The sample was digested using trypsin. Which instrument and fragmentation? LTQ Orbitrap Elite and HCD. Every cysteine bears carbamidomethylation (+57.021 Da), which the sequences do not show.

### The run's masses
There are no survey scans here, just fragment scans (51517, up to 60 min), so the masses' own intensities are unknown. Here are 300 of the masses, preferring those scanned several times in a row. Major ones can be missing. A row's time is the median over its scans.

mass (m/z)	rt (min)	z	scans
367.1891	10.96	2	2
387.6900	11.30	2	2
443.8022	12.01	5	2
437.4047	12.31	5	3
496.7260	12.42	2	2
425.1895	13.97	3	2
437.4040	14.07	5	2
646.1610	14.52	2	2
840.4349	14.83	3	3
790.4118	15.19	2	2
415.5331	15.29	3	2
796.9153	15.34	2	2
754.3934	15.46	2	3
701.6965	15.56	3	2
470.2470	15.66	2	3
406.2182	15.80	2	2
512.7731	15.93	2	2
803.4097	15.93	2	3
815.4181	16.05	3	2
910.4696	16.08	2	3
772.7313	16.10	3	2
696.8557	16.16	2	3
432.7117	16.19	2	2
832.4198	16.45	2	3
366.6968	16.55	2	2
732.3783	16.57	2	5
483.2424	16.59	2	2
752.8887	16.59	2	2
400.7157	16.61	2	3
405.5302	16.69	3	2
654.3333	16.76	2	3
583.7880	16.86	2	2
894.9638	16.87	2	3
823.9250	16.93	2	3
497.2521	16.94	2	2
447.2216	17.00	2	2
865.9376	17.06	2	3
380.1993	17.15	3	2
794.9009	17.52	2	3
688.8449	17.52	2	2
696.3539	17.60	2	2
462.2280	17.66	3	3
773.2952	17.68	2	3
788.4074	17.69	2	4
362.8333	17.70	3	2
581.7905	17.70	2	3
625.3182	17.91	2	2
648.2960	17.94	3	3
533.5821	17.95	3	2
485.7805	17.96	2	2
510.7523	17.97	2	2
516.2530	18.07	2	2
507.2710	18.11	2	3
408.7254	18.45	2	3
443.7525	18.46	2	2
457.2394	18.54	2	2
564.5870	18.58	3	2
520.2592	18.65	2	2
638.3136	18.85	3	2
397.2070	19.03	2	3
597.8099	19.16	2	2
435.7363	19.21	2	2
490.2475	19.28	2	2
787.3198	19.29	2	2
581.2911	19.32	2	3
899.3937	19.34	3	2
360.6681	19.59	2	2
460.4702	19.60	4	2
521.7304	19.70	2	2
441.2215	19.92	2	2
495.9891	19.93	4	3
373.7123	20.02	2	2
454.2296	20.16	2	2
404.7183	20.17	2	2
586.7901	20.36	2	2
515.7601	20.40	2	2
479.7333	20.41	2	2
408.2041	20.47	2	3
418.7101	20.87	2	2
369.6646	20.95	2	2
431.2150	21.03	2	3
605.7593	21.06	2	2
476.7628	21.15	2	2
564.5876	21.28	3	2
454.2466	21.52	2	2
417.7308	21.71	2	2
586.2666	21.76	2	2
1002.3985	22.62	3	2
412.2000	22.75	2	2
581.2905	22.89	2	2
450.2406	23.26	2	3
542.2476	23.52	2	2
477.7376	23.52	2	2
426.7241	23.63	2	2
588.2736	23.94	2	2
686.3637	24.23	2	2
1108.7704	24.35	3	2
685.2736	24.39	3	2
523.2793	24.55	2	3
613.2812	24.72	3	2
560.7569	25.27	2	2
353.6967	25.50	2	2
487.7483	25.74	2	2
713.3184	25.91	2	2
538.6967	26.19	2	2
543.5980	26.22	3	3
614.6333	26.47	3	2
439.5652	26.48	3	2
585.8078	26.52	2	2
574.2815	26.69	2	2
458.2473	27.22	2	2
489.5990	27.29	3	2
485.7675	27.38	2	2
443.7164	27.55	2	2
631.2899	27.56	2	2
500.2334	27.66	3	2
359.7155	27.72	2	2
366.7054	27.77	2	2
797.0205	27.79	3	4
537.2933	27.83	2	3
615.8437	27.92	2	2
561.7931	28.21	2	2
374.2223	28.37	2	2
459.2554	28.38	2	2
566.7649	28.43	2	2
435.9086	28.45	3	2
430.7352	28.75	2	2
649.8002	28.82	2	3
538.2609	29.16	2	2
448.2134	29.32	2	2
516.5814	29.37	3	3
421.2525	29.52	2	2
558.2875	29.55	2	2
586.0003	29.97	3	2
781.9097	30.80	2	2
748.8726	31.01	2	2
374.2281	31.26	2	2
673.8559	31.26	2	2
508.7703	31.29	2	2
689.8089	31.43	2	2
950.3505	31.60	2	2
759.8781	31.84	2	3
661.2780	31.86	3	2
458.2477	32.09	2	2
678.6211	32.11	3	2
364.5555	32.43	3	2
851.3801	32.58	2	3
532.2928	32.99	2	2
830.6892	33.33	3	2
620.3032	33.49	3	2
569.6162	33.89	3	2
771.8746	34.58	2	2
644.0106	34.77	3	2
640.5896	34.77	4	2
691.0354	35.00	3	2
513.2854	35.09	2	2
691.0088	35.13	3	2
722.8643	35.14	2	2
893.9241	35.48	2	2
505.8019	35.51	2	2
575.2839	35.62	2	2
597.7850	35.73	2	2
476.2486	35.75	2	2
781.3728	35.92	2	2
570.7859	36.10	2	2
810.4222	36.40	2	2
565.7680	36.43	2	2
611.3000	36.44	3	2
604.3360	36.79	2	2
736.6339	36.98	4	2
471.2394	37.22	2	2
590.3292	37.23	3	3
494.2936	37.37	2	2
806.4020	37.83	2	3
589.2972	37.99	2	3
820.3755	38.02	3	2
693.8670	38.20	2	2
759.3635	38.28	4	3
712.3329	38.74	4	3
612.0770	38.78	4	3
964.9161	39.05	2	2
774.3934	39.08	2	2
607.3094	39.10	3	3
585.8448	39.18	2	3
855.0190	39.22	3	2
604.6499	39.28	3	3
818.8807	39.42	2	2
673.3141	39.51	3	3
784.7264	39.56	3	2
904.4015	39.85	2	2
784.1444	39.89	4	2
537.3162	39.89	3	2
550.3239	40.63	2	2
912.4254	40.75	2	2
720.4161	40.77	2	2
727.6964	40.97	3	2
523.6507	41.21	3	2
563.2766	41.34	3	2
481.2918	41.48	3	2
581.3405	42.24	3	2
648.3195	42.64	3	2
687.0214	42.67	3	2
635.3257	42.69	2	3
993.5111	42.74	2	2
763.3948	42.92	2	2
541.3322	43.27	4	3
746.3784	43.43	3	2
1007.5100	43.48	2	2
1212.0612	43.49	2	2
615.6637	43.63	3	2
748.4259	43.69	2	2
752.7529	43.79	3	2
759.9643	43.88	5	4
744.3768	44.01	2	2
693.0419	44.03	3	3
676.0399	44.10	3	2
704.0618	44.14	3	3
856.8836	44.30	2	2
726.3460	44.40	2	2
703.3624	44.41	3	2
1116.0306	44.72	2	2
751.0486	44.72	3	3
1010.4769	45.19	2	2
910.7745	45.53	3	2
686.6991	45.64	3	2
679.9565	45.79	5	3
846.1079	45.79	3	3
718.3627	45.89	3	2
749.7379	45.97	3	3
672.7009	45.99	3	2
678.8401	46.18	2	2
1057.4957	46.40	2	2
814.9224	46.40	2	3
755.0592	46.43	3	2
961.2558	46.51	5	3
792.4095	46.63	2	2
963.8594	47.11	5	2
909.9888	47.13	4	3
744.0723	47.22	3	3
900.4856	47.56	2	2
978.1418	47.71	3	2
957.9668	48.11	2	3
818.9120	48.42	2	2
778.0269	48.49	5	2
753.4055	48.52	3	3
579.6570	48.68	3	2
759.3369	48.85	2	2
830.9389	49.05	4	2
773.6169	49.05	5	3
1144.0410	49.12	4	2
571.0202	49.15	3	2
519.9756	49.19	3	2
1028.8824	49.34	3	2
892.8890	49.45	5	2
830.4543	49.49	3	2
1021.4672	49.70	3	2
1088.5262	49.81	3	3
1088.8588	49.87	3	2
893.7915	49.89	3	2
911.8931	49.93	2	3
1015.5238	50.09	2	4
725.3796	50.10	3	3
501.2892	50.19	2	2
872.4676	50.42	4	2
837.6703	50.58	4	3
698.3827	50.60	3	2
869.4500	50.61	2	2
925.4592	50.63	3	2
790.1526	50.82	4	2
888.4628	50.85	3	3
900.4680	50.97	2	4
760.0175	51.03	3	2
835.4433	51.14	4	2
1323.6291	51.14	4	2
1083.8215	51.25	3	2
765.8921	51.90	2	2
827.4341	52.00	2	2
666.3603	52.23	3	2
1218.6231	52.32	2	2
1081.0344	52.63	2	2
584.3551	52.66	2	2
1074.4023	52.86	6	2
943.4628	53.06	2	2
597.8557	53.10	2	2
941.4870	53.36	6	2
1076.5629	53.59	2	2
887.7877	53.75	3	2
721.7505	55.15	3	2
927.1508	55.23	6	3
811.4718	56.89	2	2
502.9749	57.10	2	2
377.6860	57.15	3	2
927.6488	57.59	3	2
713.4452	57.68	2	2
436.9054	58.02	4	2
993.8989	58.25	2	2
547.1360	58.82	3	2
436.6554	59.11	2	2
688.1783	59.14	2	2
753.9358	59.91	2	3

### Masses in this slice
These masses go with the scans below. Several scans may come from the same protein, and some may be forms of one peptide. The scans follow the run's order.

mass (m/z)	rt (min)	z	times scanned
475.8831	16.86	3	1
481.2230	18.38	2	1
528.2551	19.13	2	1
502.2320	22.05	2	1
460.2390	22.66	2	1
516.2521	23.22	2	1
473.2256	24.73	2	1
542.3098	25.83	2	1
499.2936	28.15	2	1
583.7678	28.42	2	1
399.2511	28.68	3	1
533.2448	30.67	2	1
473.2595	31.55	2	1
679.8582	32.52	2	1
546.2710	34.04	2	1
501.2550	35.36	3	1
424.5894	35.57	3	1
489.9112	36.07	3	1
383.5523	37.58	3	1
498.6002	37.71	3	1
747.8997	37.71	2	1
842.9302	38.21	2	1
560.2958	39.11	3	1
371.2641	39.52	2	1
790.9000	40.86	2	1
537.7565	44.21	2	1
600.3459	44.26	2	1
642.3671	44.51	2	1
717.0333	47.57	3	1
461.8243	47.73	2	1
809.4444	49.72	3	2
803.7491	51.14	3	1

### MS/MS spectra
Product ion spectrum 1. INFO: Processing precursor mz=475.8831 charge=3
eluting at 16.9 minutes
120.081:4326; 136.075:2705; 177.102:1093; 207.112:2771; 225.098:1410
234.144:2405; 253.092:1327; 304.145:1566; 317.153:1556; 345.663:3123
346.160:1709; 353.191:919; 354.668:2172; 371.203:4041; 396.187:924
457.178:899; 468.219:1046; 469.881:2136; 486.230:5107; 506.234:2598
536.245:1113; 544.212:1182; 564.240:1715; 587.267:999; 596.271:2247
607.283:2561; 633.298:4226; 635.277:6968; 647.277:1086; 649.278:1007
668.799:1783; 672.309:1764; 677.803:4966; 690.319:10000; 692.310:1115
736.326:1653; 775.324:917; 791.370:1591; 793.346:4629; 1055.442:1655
What each peak is:
120.081 F immonium
136.075 Y immonium
177.102 y3-H2O++
207.112 a2
225.098 HS internal
234.144 y2
253.092 DH internal
317.153 y5++
345.663 y6++
353.191 y3-H2O
371.203 y3
396.187 y7++
468.219 y4-H2O
469.881 parent-H2O+++
486.230 y4
506.234 b4
564.240 YRDE internal
587.267 y10-H2O++
596.271 y10++
607.283 a5
633.298 y5
635.277 b5
668.799 y11-H2O++
672.309 y6-H2O
677.803 y11++
690.319 y6
736.326 b6
791.370 y7
793.346 b7
1055.442 b9
Possible identities:
  AYRDETGFDHSK - 0.99

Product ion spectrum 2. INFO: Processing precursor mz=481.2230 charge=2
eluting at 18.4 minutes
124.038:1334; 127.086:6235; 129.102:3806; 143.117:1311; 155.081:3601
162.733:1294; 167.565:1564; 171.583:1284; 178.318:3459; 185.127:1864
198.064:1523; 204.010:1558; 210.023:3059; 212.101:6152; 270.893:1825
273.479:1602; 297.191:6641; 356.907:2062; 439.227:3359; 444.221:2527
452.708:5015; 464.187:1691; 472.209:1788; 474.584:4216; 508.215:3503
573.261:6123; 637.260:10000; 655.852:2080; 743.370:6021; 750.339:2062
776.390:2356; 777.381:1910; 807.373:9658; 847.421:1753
What each peak is:
127.086 a2
155.081 b2
212.101 b3
444.221 y4-CH4SO
452.708 y8++
508.215 y4
573.261 y5-CH4SO
637.260 y5
750.339 y6
Possible identities:
  GPGLEEGM(ox)R - 0.99

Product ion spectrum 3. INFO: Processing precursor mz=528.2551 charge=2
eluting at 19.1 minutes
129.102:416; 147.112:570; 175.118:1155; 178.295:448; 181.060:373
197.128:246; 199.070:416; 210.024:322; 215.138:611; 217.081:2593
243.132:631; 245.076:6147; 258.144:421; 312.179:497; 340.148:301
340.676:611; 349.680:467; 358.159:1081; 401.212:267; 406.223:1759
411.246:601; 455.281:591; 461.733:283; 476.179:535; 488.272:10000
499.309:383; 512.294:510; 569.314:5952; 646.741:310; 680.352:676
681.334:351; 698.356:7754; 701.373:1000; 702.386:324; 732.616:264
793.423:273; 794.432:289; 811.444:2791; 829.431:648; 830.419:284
What each peak is:
175.118 y1
215.138 EI-CO internal
217.081 a2
243.132 EI internal
245.076 b2
258.144 GTV internal
312.179 y2
340.148 b3-H2O
340.676 y6-H2O++
349.680 y6++
358.159 b3
406.223 y7++
411.246 y3
461.733 y8-H2O++
512.294 y4
569.314 y5
680.352 y6-H2O
681.334 y6-NH3
698.356 y6
793.423 y7-H2O
811.444 y7
Possible identities:
  DEIEGTVHR - 0.90

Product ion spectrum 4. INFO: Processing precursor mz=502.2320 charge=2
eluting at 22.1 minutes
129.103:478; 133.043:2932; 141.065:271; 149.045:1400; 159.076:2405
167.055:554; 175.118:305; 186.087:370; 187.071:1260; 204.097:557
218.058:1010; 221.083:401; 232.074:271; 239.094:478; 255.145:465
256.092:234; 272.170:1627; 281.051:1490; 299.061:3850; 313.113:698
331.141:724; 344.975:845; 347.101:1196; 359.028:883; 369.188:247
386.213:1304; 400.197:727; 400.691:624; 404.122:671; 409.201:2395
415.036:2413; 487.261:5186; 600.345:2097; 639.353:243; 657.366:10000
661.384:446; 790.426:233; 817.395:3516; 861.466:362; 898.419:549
What each peak is:
133.043 C(cam) immonium
159.076 a2
175.118 y1
187.071 b2
218.058 CG internal
232.074 AC internal
255.145 y2-NH3
272.170 y2
331.141 CGL internal
347.101 b3
369.188 y3-NH3
386.213 y3
400.197 y7-H2O++
400.691 y7-NH3++
404.122 b4
409.201 y7++
487.261 y4
600.345 y5
639.353 y6-H2O
657.366 y6
817.395 y7
Possible identities:
  DACGLTNPR - 0.99

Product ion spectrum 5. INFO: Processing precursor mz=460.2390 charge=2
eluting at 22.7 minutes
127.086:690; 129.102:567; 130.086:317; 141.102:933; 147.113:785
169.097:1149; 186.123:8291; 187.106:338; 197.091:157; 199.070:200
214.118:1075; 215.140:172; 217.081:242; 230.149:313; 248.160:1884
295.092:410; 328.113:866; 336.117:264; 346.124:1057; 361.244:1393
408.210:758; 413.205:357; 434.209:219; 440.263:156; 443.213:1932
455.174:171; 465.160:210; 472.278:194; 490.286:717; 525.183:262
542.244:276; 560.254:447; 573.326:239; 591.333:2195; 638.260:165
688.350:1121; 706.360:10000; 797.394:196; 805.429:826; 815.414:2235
What each peak is:
129.102 y1-H2O
130.086 y1-NH3
147.113 y1
186.123 a2
197.091 b2-NH3
199.070 DT-H2O internal
214.118 b2
215.140 LT internal
217.081 DT internal
230.149 y2-H2O
248.160 y2
328.113 DTE-H2O internal
346.124 DTE internal
361.244 y3
472.278 y4-H2O
490.286 y4
573.326 y5-H2O
591.333 y5
688.350 y6-H2O
706.360 y6
805.429 y7
Possible identities:
  NVDTELTK - 0.99

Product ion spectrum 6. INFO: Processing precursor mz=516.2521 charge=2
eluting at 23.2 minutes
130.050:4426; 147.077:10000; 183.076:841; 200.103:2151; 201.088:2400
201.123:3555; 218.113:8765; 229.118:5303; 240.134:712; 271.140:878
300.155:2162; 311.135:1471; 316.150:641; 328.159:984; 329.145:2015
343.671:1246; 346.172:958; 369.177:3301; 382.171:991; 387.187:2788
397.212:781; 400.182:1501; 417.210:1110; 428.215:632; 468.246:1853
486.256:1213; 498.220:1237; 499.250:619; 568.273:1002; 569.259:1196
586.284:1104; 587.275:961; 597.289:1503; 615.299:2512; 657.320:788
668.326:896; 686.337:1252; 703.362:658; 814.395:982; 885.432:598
What each peak is:
130.050 y1-NH3
147.077 y1
200.103 y2-H2O
201.088 y2-NH3
201.123 a2
218.113 y2
229.118 b2
271.140 AQA internal
300.155 b3
316.150 SVE internal
328.159 y3-H2O
329.145 y3-NH3
346.172 y3
369.177 b4-H2O
387.187 b4
400.182 y4-NH3
417.210 y4
428.215 VEAQ internal
468.246 b5-H2O
486.256 b5
597.289 b6-H2O
615.299 b6
668.326 b7-H2O
686.337 b7
814.395 b8
885.432 b9
Possible identities:
  VEASVEAQAQ - 0.99

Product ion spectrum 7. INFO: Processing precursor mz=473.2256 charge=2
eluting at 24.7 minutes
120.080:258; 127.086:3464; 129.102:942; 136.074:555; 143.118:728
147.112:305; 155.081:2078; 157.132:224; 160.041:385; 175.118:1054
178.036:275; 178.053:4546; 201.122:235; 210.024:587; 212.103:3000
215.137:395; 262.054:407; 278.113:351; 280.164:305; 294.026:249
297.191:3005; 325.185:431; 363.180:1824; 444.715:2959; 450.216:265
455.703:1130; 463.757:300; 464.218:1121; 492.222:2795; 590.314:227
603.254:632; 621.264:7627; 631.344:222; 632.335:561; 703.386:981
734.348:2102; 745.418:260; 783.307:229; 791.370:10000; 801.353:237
Relative to scan 2, the neutral mass is about 15.99 Da lighter. Shared peaks include scan 2's b2 and b3. Moved by the same mass, divided by the ion's charge: scan 2's y4 to 492.222, y5 to 621.264, y6 to 734.348, y8++ to 444.715.
What each peak is:
127.086 a2
155.081 b2
175.118 y1
212.103 b3
297.191 a4
325.185 b4
363.180 y3
444.715 y8++
464.218 parent-H2O++
492.222 y4
603.254 y5-H2O
621.264 y5
734.348 y6
791.370 y7
Possible identities:
  GPGLEEGMR - 0.99

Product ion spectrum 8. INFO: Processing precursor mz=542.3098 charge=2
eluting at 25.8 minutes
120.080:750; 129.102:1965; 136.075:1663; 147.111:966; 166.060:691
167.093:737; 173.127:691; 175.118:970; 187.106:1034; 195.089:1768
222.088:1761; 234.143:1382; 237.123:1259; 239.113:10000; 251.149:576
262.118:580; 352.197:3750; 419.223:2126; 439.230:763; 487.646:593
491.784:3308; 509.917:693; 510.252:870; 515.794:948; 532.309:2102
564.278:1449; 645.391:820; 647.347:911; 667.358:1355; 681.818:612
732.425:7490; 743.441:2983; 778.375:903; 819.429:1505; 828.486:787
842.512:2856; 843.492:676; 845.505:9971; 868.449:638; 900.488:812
What each peak is:
129.102 y1-H2O
147.111 y1
234.143 y2
239.113 b2
251.149 HL internal
352.197 b3
419.223 y4
439.230 b4
491.784 y9++
532.309 y5
645.391 y6
732.425 y7
828.486 y8-NH3
845.505 y8
Possible identities:
  THLSIIGQSK - 0.99

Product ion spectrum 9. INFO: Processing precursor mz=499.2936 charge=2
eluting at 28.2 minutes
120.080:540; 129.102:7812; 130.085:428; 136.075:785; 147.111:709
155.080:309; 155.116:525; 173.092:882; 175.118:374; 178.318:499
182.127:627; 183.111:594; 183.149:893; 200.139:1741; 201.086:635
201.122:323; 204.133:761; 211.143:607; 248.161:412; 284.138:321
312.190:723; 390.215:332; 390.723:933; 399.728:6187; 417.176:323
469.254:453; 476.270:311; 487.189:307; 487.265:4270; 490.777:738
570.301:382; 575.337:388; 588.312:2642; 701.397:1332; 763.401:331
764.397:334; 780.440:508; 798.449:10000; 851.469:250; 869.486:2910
What each peak is:
129.102 y1-H2O
130.085 y1-NH3
147.111 y1
182.127 b2-H2O
183.111 b2-NH3
183.149 PL-CO internal
200.139 b2
204.133 y2
211.143 PL internal
284.138 PW internal
312.190 PLT internal
390.215 y3
390.723 y7-H2O++
399.728 y7++
469.254 y4-H2O
487.265 y4
490.777 parent-NH3++
570.301 y5-H2O
588.312 y5
701.397 y6
780.440 y7-H2O
798.449 y7
851.469 b8
869.486 y8
Possible identities:
  KAPLTPWGK - 0.99

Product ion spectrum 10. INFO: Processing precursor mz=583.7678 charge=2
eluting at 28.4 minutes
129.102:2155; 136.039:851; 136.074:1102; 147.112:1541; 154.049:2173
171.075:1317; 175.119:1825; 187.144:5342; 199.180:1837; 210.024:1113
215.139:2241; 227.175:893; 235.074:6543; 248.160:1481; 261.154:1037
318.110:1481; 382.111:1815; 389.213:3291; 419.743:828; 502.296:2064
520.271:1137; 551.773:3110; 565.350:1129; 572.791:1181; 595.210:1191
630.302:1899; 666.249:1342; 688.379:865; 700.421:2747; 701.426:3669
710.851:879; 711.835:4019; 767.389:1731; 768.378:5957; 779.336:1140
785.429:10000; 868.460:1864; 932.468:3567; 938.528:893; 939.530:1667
What each peak is:
129.102 y1-H2O
147.112 y1
171.075 b2-CH4SO
235.074 b2
261.154 y2
318.110 b3-CH4SO
382.111 b3
389.213 y4
502.296 y5
551.773 parent-CH4SO++
688.379 y6
785.429 y7
868.460 y8-CH4SO
932.468 y8
Possible identities:
  SM(ox)M(ox)PWIGANK - 0.99

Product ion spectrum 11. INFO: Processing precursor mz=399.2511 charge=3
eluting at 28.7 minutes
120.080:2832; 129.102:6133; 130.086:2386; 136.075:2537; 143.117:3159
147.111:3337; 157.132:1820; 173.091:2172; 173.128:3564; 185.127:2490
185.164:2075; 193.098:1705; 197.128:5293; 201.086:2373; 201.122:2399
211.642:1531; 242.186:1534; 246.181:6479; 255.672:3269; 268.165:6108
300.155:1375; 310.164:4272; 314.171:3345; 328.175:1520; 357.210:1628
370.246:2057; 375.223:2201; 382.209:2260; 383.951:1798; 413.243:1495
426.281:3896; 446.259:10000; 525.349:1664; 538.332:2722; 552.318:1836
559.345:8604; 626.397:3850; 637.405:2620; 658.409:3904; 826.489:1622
What each peak is:
129.102 y1-H2O
130.086 y1-NH3
147.111 y1
242.186 b2
246.181 y2
268.165 PAV internal
300.155 AEV internal
314.171 IAE internal
357.210 y3-H2O
370.246 b3
375.223 y3
446.259 y4
538.332 b5
559.345 y5
637.405 b6
658.409 y6
826.489 y8
Possible identities:
  LKQPAVIAEVK - 0.99

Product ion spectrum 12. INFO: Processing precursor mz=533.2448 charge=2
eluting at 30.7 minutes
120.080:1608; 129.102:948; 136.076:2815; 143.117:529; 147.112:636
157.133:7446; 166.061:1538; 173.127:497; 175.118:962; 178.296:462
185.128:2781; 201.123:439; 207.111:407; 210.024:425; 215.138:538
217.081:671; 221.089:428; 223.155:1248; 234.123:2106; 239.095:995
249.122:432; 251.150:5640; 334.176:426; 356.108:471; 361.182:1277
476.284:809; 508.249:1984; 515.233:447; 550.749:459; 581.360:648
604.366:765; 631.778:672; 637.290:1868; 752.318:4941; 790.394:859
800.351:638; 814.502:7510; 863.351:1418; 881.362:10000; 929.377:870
What each peak is:
120.080 F immonium
157.133 a2
175.118 y1
185.128 b2
361.182 y3
508.249 y4
637.290 y5
752.318 y6
863.351 y7-H2O
881.362 y7
Possible identities:
  ALEDEFGER - 0.99

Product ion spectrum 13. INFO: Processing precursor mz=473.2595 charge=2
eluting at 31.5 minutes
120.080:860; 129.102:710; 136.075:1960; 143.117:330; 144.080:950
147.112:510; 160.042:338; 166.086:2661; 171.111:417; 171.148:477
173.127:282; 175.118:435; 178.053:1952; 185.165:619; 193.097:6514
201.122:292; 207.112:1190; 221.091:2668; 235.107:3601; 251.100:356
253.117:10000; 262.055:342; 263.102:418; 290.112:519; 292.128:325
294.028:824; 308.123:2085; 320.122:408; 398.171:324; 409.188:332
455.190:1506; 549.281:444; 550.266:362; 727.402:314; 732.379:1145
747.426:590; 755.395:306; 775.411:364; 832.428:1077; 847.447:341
What each peak is:
129.102 y1-H2O
143.117 a2
147.112 y1
171.111 b2
775.411 y6
832.428 y7
Possible identities:
  LGNQSWLK - 0.90

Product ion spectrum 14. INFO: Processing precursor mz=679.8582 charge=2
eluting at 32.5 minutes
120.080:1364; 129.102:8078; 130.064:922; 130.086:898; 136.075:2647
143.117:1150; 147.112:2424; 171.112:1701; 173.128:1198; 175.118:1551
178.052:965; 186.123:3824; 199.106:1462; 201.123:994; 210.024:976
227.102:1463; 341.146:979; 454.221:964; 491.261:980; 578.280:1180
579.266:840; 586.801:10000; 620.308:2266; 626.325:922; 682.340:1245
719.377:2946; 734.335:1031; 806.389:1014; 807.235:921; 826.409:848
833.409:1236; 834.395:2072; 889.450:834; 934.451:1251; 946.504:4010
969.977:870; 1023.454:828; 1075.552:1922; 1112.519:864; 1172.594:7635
What each peak is:
129.102 y1-H2O
130.086 y1-NH3
147.112 y1
186.123 b2
199.106 PE-CO internal
227.102 PE internal
341.146 PEN internal
491.261 y4
578.280 y10-NH3++
586.801 y10++
620.308 y5
682.340 PENIVE internal
719.377 y6
946.504 y8
1075.552 y9
1112.519 b10
1172.594 y10
Possible identities:
  GKPENIVENMVK with an M+1 precursor - 0.99

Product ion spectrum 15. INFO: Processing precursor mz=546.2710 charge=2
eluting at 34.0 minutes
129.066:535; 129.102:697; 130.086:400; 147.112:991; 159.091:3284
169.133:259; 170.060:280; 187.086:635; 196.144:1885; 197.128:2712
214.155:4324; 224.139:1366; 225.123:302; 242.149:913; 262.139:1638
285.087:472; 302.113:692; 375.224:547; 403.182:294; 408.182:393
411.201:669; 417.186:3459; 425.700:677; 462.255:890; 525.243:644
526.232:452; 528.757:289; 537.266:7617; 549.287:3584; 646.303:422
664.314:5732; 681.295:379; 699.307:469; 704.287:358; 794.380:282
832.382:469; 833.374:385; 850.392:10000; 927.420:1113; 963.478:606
What each peak is:
129.102 y1-H2O
130.086 y1-NH3
147.112 y1
159.091 W immonium
214.155 a2
224.139 b2-H2O
225.123 b2-NH3
242.149 b2
262.139 y2
302.113 WD internal
375.224 y3
403.182 DSSL internal
411.201 b3-NH3
417.186 y7-NH3++
425.700 y7++
462.255 y4
525.243 b4-H2O
526.232 b4-NH3
537.266 parent-H2O++
549.287 y5
646.303 y6-H2O
664.314 y6
699.307 b6-H2O
832.382 y7-H2O
833.374 y7-NH3
850.392 y7
927.420 b8-H2O
963.478 y8
Possible identities:
  QIWDSSLDK - 0.99

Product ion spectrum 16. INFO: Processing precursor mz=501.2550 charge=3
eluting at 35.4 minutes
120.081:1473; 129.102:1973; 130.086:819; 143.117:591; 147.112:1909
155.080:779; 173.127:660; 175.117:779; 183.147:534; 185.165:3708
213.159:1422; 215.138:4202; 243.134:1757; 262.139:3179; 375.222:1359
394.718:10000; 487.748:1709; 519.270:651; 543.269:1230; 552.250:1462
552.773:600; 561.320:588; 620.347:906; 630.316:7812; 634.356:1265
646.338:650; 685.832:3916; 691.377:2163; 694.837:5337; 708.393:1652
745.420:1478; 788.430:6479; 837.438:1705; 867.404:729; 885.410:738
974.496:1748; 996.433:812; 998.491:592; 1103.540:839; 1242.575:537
What each peak is:
120.081 F immonium
129.102 y1-H2O
130.086 y1-NH3
147.112 y1
185.165 VI-CO internal
213.159 VI internal
215.138 a2
243.134 b2
262.139 y2
375.222 y3
487.748 y8++
543.269 y9-H2O++
561.320 y5
630.316 y11++
685.832 y12-H2O++
694.837 y12++
708.393 y6
837.438 y7
974.496 y8
1103.540 y9
Possible identities:
  IEGVEHEFSVIDK - 0.99

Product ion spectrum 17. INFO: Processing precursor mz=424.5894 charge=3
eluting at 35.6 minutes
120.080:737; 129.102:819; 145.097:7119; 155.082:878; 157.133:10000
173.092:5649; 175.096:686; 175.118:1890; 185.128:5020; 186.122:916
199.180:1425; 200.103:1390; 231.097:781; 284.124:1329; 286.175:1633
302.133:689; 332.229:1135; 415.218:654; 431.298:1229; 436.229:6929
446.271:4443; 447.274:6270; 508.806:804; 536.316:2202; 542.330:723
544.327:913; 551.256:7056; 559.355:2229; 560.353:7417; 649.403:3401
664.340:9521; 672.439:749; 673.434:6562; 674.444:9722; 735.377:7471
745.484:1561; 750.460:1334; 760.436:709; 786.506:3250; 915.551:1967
What each peak is:
129.102 y1-H2O
157.133 a2
185.128 b2
284.124 ATE-H2O internal
286.175 LAT internal
302.133 ATE internal
332.229 y3
415.218 LATE internal
431.298 y4
508.806 y9++
542.330 y5-H2O
544.327 y10++
673.434 y6
786.506 y7
915.551 y8
Possible identities:
  ALATELIEVGKK - 0.99

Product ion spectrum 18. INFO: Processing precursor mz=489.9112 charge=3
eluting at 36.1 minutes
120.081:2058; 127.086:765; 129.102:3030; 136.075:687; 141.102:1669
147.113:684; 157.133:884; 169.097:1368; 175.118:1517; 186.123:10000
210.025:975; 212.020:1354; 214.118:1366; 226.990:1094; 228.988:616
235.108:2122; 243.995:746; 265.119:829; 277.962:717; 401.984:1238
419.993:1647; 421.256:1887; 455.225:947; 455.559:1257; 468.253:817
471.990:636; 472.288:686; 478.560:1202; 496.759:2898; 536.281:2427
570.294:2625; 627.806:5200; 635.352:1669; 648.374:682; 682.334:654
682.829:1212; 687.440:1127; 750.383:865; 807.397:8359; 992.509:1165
What each peak is:
120.081 F immonium
175.118 y1
186.123 a2
214.118 b2
421.256 y3
468.253 y8++
496.759 y9++
536.281 y4
570.294 y10++
627.806 y11++
635.352 y5
750.383 y6
807.397 y7
992.509 y9
Possible identities:
  NVDFGKGDVDFVR - 0.99

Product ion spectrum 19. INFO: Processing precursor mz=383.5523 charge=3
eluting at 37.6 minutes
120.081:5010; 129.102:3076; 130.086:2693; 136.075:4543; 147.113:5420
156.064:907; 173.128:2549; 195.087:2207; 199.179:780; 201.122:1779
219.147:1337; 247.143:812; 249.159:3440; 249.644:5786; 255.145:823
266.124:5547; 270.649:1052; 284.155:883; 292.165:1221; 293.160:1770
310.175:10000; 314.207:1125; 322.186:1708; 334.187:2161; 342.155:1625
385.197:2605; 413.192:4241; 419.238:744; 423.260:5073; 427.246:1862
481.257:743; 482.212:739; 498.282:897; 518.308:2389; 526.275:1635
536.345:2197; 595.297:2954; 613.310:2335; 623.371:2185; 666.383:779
What each peak is:
120.081 F immonium
129.102 y1-H2O
130.086 y1-NH3
136.075 Y immonium
147.113 y1
173.128 IS-CO internal
195.087 GH internal
201.122 IS internal
266.124 b3
292.165 y2-H2O
310.175 y2
314.207 ISL internal
342.155 GHF internal
385.197 a4
413.192 b4
423.260 y3
498.282 a5
526.275 b5
536.345 y4
595.297 b6-H2O
613.310 b6
623.371 y5
Possible identities:
  AGHFISLLYK - 0.99

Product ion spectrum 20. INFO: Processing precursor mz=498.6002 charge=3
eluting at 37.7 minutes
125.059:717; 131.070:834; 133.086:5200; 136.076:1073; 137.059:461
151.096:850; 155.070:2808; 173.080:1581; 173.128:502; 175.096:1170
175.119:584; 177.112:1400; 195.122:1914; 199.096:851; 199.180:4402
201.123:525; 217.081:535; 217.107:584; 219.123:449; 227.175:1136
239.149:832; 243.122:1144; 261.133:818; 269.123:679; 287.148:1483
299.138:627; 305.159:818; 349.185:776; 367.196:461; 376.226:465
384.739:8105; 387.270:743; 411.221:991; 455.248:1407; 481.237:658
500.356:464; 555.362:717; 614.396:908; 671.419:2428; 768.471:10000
What each peak is:
175.119 y1
217.081 b2
Possible identities:
  SELAMLAIQGPHAR - 0.60
Probably mixed in: IIPGNIIVR, charge 2, m/z 497.82; its peaks: b2 227.175, y3 387.270, y4 500.356, y5 614.396, y6 671.419, y7 768.471

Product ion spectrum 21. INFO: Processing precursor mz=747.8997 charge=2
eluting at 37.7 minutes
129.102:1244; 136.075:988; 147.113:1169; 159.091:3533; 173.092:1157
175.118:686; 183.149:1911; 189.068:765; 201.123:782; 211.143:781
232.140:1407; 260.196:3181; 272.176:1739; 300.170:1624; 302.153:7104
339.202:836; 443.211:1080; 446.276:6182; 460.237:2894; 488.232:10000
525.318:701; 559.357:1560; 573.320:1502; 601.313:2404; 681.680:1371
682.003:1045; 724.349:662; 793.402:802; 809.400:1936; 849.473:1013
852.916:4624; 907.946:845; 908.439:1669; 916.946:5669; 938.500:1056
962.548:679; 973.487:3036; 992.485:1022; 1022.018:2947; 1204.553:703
What each peak is:
175.118 y1
849.473 y8
962.548 y9
Possible identities:
  SELAMLAIQGPHAR with an M+1 precursor - 0.40
  DHPSDASLLLTLGR - 0.15

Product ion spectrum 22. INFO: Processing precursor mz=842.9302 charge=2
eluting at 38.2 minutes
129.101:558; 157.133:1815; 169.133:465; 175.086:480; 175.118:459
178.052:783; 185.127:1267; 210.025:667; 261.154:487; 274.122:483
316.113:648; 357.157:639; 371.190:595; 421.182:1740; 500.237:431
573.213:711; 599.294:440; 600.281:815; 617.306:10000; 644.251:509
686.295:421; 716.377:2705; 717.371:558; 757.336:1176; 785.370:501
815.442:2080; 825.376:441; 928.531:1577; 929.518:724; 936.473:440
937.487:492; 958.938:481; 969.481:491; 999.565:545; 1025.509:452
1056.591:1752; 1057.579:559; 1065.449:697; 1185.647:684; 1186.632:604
What each peak is:
129.101 y1-H2O
157.133 a2
185.127 b2
261.154 y2
316.113 ADE internal
357.157 PVC internal
371.190 b4
421.182 y3
500.237 b5
600.281 y5-NH3
617.306 y5
686.295 b7
716.377 y6
757.336 b8
815.442 y7
928.531 y8
969.481 b10
999.565 y9
1056.591 y10
1185.647 y11
Possible identities:
  AIADEEGAIVVPVCNK - 0.99

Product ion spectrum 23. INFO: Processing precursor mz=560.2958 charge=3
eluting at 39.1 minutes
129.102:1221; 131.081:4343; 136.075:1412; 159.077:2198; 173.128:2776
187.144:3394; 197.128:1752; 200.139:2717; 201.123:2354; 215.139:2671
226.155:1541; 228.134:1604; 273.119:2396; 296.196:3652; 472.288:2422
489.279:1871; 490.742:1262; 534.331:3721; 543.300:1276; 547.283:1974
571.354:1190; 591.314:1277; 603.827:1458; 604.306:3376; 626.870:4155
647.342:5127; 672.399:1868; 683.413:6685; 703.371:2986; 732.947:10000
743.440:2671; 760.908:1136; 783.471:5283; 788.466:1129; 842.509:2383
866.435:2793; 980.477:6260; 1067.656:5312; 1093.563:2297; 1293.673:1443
What each peak is:
131.081 a2
136.075 Y immonium
159.077 b2
273.119 b3
489.279 y4
490.742 y8++
547.283 y9++
603.827 y10++
604.306 y5
647.342 y11++
703.371 y6
760.908 y13++
866.435 y7
980.477 y8
1093.563 y9
1293.673 y11
Possible identities:
  SANISLINYVDGEKR - 0.99

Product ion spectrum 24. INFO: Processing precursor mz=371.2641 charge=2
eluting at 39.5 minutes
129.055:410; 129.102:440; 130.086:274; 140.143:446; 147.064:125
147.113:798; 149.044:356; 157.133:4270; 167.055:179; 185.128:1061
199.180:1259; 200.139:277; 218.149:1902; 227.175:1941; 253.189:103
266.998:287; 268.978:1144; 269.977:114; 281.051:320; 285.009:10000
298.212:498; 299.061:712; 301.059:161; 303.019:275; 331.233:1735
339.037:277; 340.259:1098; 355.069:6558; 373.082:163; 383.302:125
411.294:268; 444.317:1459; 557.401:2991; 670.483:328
What each peak is:
129.102 y1-H2O
130.086 y1-NH3
147.113 y1
157.133 a2
185.128 b2
200.139 y2-H2O
218.149 y2
298.212 b3
331.233 y3
340.259 LLL internal
383.302 a4
411.294 b4
444.317 y4
557.401 y5
670.483 y6
Possible identities:
  ALLLLAK - 0.99

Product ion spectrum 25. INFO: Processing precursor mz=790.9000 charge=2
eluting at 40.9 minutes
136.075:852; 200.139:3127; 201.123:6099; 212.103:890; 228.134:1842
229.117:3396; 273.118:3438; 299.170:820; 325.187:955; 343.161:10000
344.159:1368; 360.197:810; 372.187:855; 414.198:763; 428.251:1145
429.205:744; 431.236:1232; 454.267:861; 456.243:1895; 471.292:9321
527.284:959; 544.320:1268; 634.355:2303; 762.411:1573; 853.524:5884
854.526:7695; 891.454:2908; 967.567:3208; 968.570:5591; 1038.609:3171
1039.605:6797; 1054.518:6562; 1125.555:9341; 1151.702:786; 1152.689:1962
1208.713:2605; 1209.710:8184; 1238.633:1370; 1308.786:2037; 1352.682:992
What each peak is:
136.075 Y immonium
200.139 IN-CO internal
201.123 a2
212.103 PN internal
228.134 IN internal
229.117 b2
299.170 NIA internal
325.187 PNL internal
343.161 b3
428.251 a4
454.267 y4-NH3
456.243 b4
471.292 y4
527.284 b5
634.355 y5
762.411 y6
891.454 y7
1054.518 y8
1125.555 y9
1238.633 y10
1352.682 y11
Possible identities:
  DINIAYEQYPNLK - 0.99

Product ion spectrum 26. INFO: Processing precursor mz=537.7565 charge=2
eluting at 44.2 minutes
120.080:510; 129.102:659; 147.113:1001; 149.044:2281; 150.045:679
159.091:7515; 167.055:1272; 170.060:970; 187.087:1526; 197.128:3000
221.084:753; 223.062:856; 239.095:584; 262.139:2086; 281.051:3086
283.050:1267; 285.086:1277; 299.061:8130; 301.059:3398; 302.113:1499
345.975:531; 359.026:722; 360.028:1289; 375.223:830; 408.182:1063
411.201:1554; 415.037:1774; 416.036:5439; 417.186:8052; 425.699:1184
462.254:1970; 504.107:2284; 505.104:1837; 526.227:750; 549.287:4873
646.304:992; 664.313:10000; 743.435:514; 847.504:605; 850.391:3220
Relative to scan 15, this peptide measures about 17.03 Da lighter. Shared peaks include scan 15's y1, y2, y3, y4, y5, y6, y7 and y7++.
What each peak is:
129.102 y1-H2O
147.113 y1
159.091 W immonium
197.128 a2
262.139 y2
302.113 WD internal
375.223 y3
411.201 b3
417.186 y7-NH3++
425.699 y7++
462.254 y4
526.227 b4
549.287 y5
646.304 y6-H2O
664.313 y6
850.391 y7
Possible identities:
  (pyro)-QIWDSSLDK - 0.99

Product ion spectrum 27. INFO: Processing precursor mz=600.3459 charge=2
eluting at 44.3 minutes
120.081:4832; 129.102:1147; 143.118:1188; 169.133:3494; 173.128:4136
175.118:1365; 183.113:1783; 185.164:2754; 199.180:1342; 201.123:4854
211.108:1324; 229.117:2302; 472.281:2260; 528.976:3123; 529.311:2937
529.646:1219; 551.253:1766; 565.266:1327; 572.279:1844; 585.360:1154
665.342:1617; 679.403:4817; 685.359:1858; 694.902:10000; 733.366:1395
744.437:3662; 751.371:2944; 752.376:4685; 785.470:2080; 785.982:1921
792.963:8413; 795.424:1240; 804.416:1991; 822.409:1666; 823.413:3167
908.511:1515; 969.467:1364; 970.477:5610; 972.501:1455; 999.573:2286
What each peak is:
129.102 y1-H2O
173.128 a2
183.113 b2-H2O
201.123 b2
472.281 y4
585.360 y5
999.573 y9
Possible identities:
  TVDSLVLPDLK - 0.90

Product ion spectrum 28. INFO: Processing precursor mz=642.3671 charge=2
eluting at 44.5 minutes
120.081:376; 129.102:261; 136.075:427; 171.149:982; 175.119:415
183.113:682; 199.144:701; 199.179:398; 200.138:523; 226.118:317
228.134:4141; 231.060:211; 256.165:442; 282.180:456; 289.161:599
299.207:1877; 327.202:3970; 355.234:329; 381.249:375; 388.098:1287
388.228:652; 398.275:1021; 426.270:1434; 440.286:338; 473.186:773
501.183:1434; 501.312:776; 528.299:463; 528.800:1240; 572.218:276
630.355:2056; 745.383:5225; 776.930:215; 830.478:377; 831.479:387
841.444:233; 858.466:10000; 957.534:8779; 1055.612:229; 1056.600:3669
What each peak is:
171.149 VV-CO internal
175.119 y1
199.144 VV internal
200.138 a3
228.134 b3
256.165 GVV internal
289.161 y2
299.207 a4
327.202 b4
355.234 GVVV internal
388.228 y3
398.275 a5
426.270 b5
501.312 y4
528.800 y9++
630.355 y5
745.383 y6
841.444 y7-NH3
858.466 y7
957.534 y8
1056.600 y9
Possible identities:
  AGVVVIDELVNR - 0.99

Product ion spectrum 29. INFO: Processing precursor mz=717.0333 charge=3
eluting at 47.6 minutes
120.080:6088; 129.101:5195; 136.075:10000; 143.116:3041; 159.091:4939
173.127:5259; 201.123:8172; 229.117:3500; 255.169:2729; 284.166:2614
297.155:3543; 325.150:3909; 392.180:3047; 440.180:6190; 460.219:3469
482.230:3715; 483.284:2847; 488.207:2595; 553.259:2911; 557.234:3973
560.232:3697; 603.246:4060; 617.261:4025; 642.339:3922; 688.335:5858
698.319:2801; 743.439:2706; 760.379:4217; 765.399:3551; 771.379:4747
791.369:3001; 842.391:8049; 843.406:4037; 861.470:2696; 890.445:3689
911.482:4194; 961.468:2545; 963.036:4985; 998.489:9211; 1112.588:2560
What each peak is:
120.080 F immonium
129.101 y1-H2O
159.091 W immonium
460.219 b9-NH3++
765.399 b7
771.379 y6
842.391 y7
998.489 y9
Possible identities:
  GAHTVLWNGTLGVAEFSNFK with an M+1 precursor - 0.60

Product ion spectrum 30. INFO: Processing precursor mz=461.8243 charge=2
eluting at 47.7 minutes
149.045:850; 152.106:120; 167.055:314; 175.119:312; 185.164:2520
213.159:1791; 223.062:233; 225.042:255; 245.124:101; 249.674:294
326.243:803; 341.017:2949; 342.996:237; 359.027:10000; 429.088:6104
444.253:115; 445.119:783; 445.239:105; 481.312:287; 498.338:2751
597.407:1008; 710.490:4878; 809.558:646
What each peak is:
175.119 y1
185.164 a2
213.159 b2
249.674 y4++
326.243 b3
481.312 y4-NH3
498.338 y4
597.407 y5
710.490 y6
809.558 y7
Possible identities:
  IVLVPILR - 0.99

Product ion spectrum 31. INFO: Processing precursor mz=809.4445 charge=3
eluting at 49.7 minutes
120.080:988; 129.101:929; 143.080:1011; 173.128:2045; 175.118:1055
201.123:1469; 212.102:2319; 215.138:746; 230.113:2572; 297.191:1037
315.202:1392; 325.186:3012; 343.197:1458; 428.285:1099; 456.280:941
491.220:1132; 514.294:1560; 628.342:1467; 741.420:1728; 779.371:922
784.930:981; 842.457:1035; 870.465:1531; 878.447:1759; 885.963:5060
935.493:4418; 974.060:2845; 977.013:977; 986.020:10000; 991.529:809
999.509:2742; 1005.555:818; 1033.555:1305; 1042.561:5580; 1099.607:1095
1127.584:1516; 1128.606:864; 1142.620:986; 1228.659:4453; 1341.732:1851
What each peak is:
143.080 b2
173.128 SL-CO internal
175.118 y1
201.123 SL internal
212.102 b3-H2O
215.138 LT internal
230.113 b3
315.202 a4
325.186 b4-H2O
343.197 b4
428.285 a5
456.280 b5
514.294 y4
628.342 y5
741.420 y6
784.930 y13++
842.457 y14++
870.465 y7
885.963 y15++
935.493 y16++
977.013 y17-H2O++
986.020 y17++
999.509 y8
1033.555 y18-H2O++
1042.561 y18++
1127.584 y9
1142.620 y20++
1228.659 y10
1341.732 y11
Possible identities:
  AASLLTVSDNLITKEELNPLER - 0.99

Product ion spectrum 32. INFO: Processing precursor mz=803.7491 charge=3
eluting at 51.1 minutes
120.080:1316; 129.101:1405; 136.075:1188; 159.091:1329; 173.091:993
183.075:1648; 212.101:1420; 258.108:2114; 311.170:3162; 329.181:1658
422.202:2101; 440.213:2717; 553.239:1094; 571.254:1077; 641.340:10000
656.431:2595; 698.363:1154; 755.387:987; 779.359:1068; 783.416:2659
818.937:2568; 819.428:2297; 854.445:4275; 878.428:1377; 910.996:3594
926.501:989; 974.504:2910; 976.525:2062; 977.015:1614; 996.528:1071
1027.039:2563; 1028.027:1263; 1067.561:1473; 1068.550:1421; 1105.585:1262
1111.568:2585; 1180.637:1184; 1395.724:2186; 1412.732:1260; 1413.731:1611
What each peak is:
129.101 y1-H2O
136.075 Y immonium
159.091 W immonium
173.091 a2
183.075 b2-H2O
258.108 b3
329.181 AGVT internal
440.213 b5-H2O
571.254 b6-H2O
641.340 y5
698.363 y12++
783.416 y14++
818.937 y15++
854.445 y16++
910.996 y17++
974.504 y8
976.525 y18++
996.528 b11-H2O
1027.039 y19++
1067.561 y20-H2O++
1111.568 y9
1395.724 y12
Possible identities:
  EAGVTMLAAGIGNIHGLYPPNWK - 0.99

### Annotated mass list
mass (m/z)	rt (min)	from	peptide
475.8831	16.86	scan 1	AYRDETGFDHSK
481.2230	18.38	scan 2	GPGLEEGM(ox)R
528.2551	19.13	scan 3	DEIEGTVHR
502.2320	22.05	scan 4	DACGLTNPR
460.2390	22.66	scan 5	NVDTELTK
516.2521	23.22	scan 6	VEASVEAQAQ
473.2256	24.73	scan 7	GPGLEEGMR
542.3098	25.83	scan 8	THLSIIGQSK
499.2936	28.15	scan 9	KAPLTPWGK
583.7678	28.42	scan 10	SM(ox)M(ox)PWIGANK
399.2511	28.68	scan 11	LKQPAVIAEVK
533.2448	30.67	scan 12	ALEDEFGER
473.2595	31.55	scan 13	LGNQSWLK
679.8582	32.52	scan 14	GKPENIVENMVK with an M+1 precursor
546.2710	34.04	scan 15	QIWDSSLDK
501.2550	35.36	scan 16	IEGVEHEFSVIDK
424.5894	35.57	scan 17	ALATELIEVGKK
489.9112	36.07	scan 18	NVDFGKGDVDFVR
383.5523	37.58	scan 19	AGHFISLLYK
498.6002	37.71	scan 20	SELAMLAIQGPHAR (uncertain)
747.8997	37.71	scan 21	SELAMLAIQGPHAR with an M+1 precursor (only a guess)
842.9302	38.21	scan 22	AIADEEGAIVVPVCNK
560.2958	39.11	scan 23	SANISLINYVDGEKR
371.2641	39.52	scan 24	ALLLLAK
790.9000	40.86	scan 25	DINIAYEQYPNLK
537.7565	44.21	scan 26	(pyro)-QIWDSSLDK
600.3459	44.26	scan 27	TVDSLVLPDLK
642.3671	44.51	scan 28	AGVVVIDELVNR
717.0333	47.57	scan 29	GAHTVLWNGTLGVAEFSNFK with an M+1 precursor (uncertain)
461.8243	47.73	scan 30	IVLVPILR
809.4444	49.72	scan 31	AASLLTVSDNLITKEELNPLER
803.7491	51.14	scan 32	EAGVTMLAAGIGNIHGLYPPNWK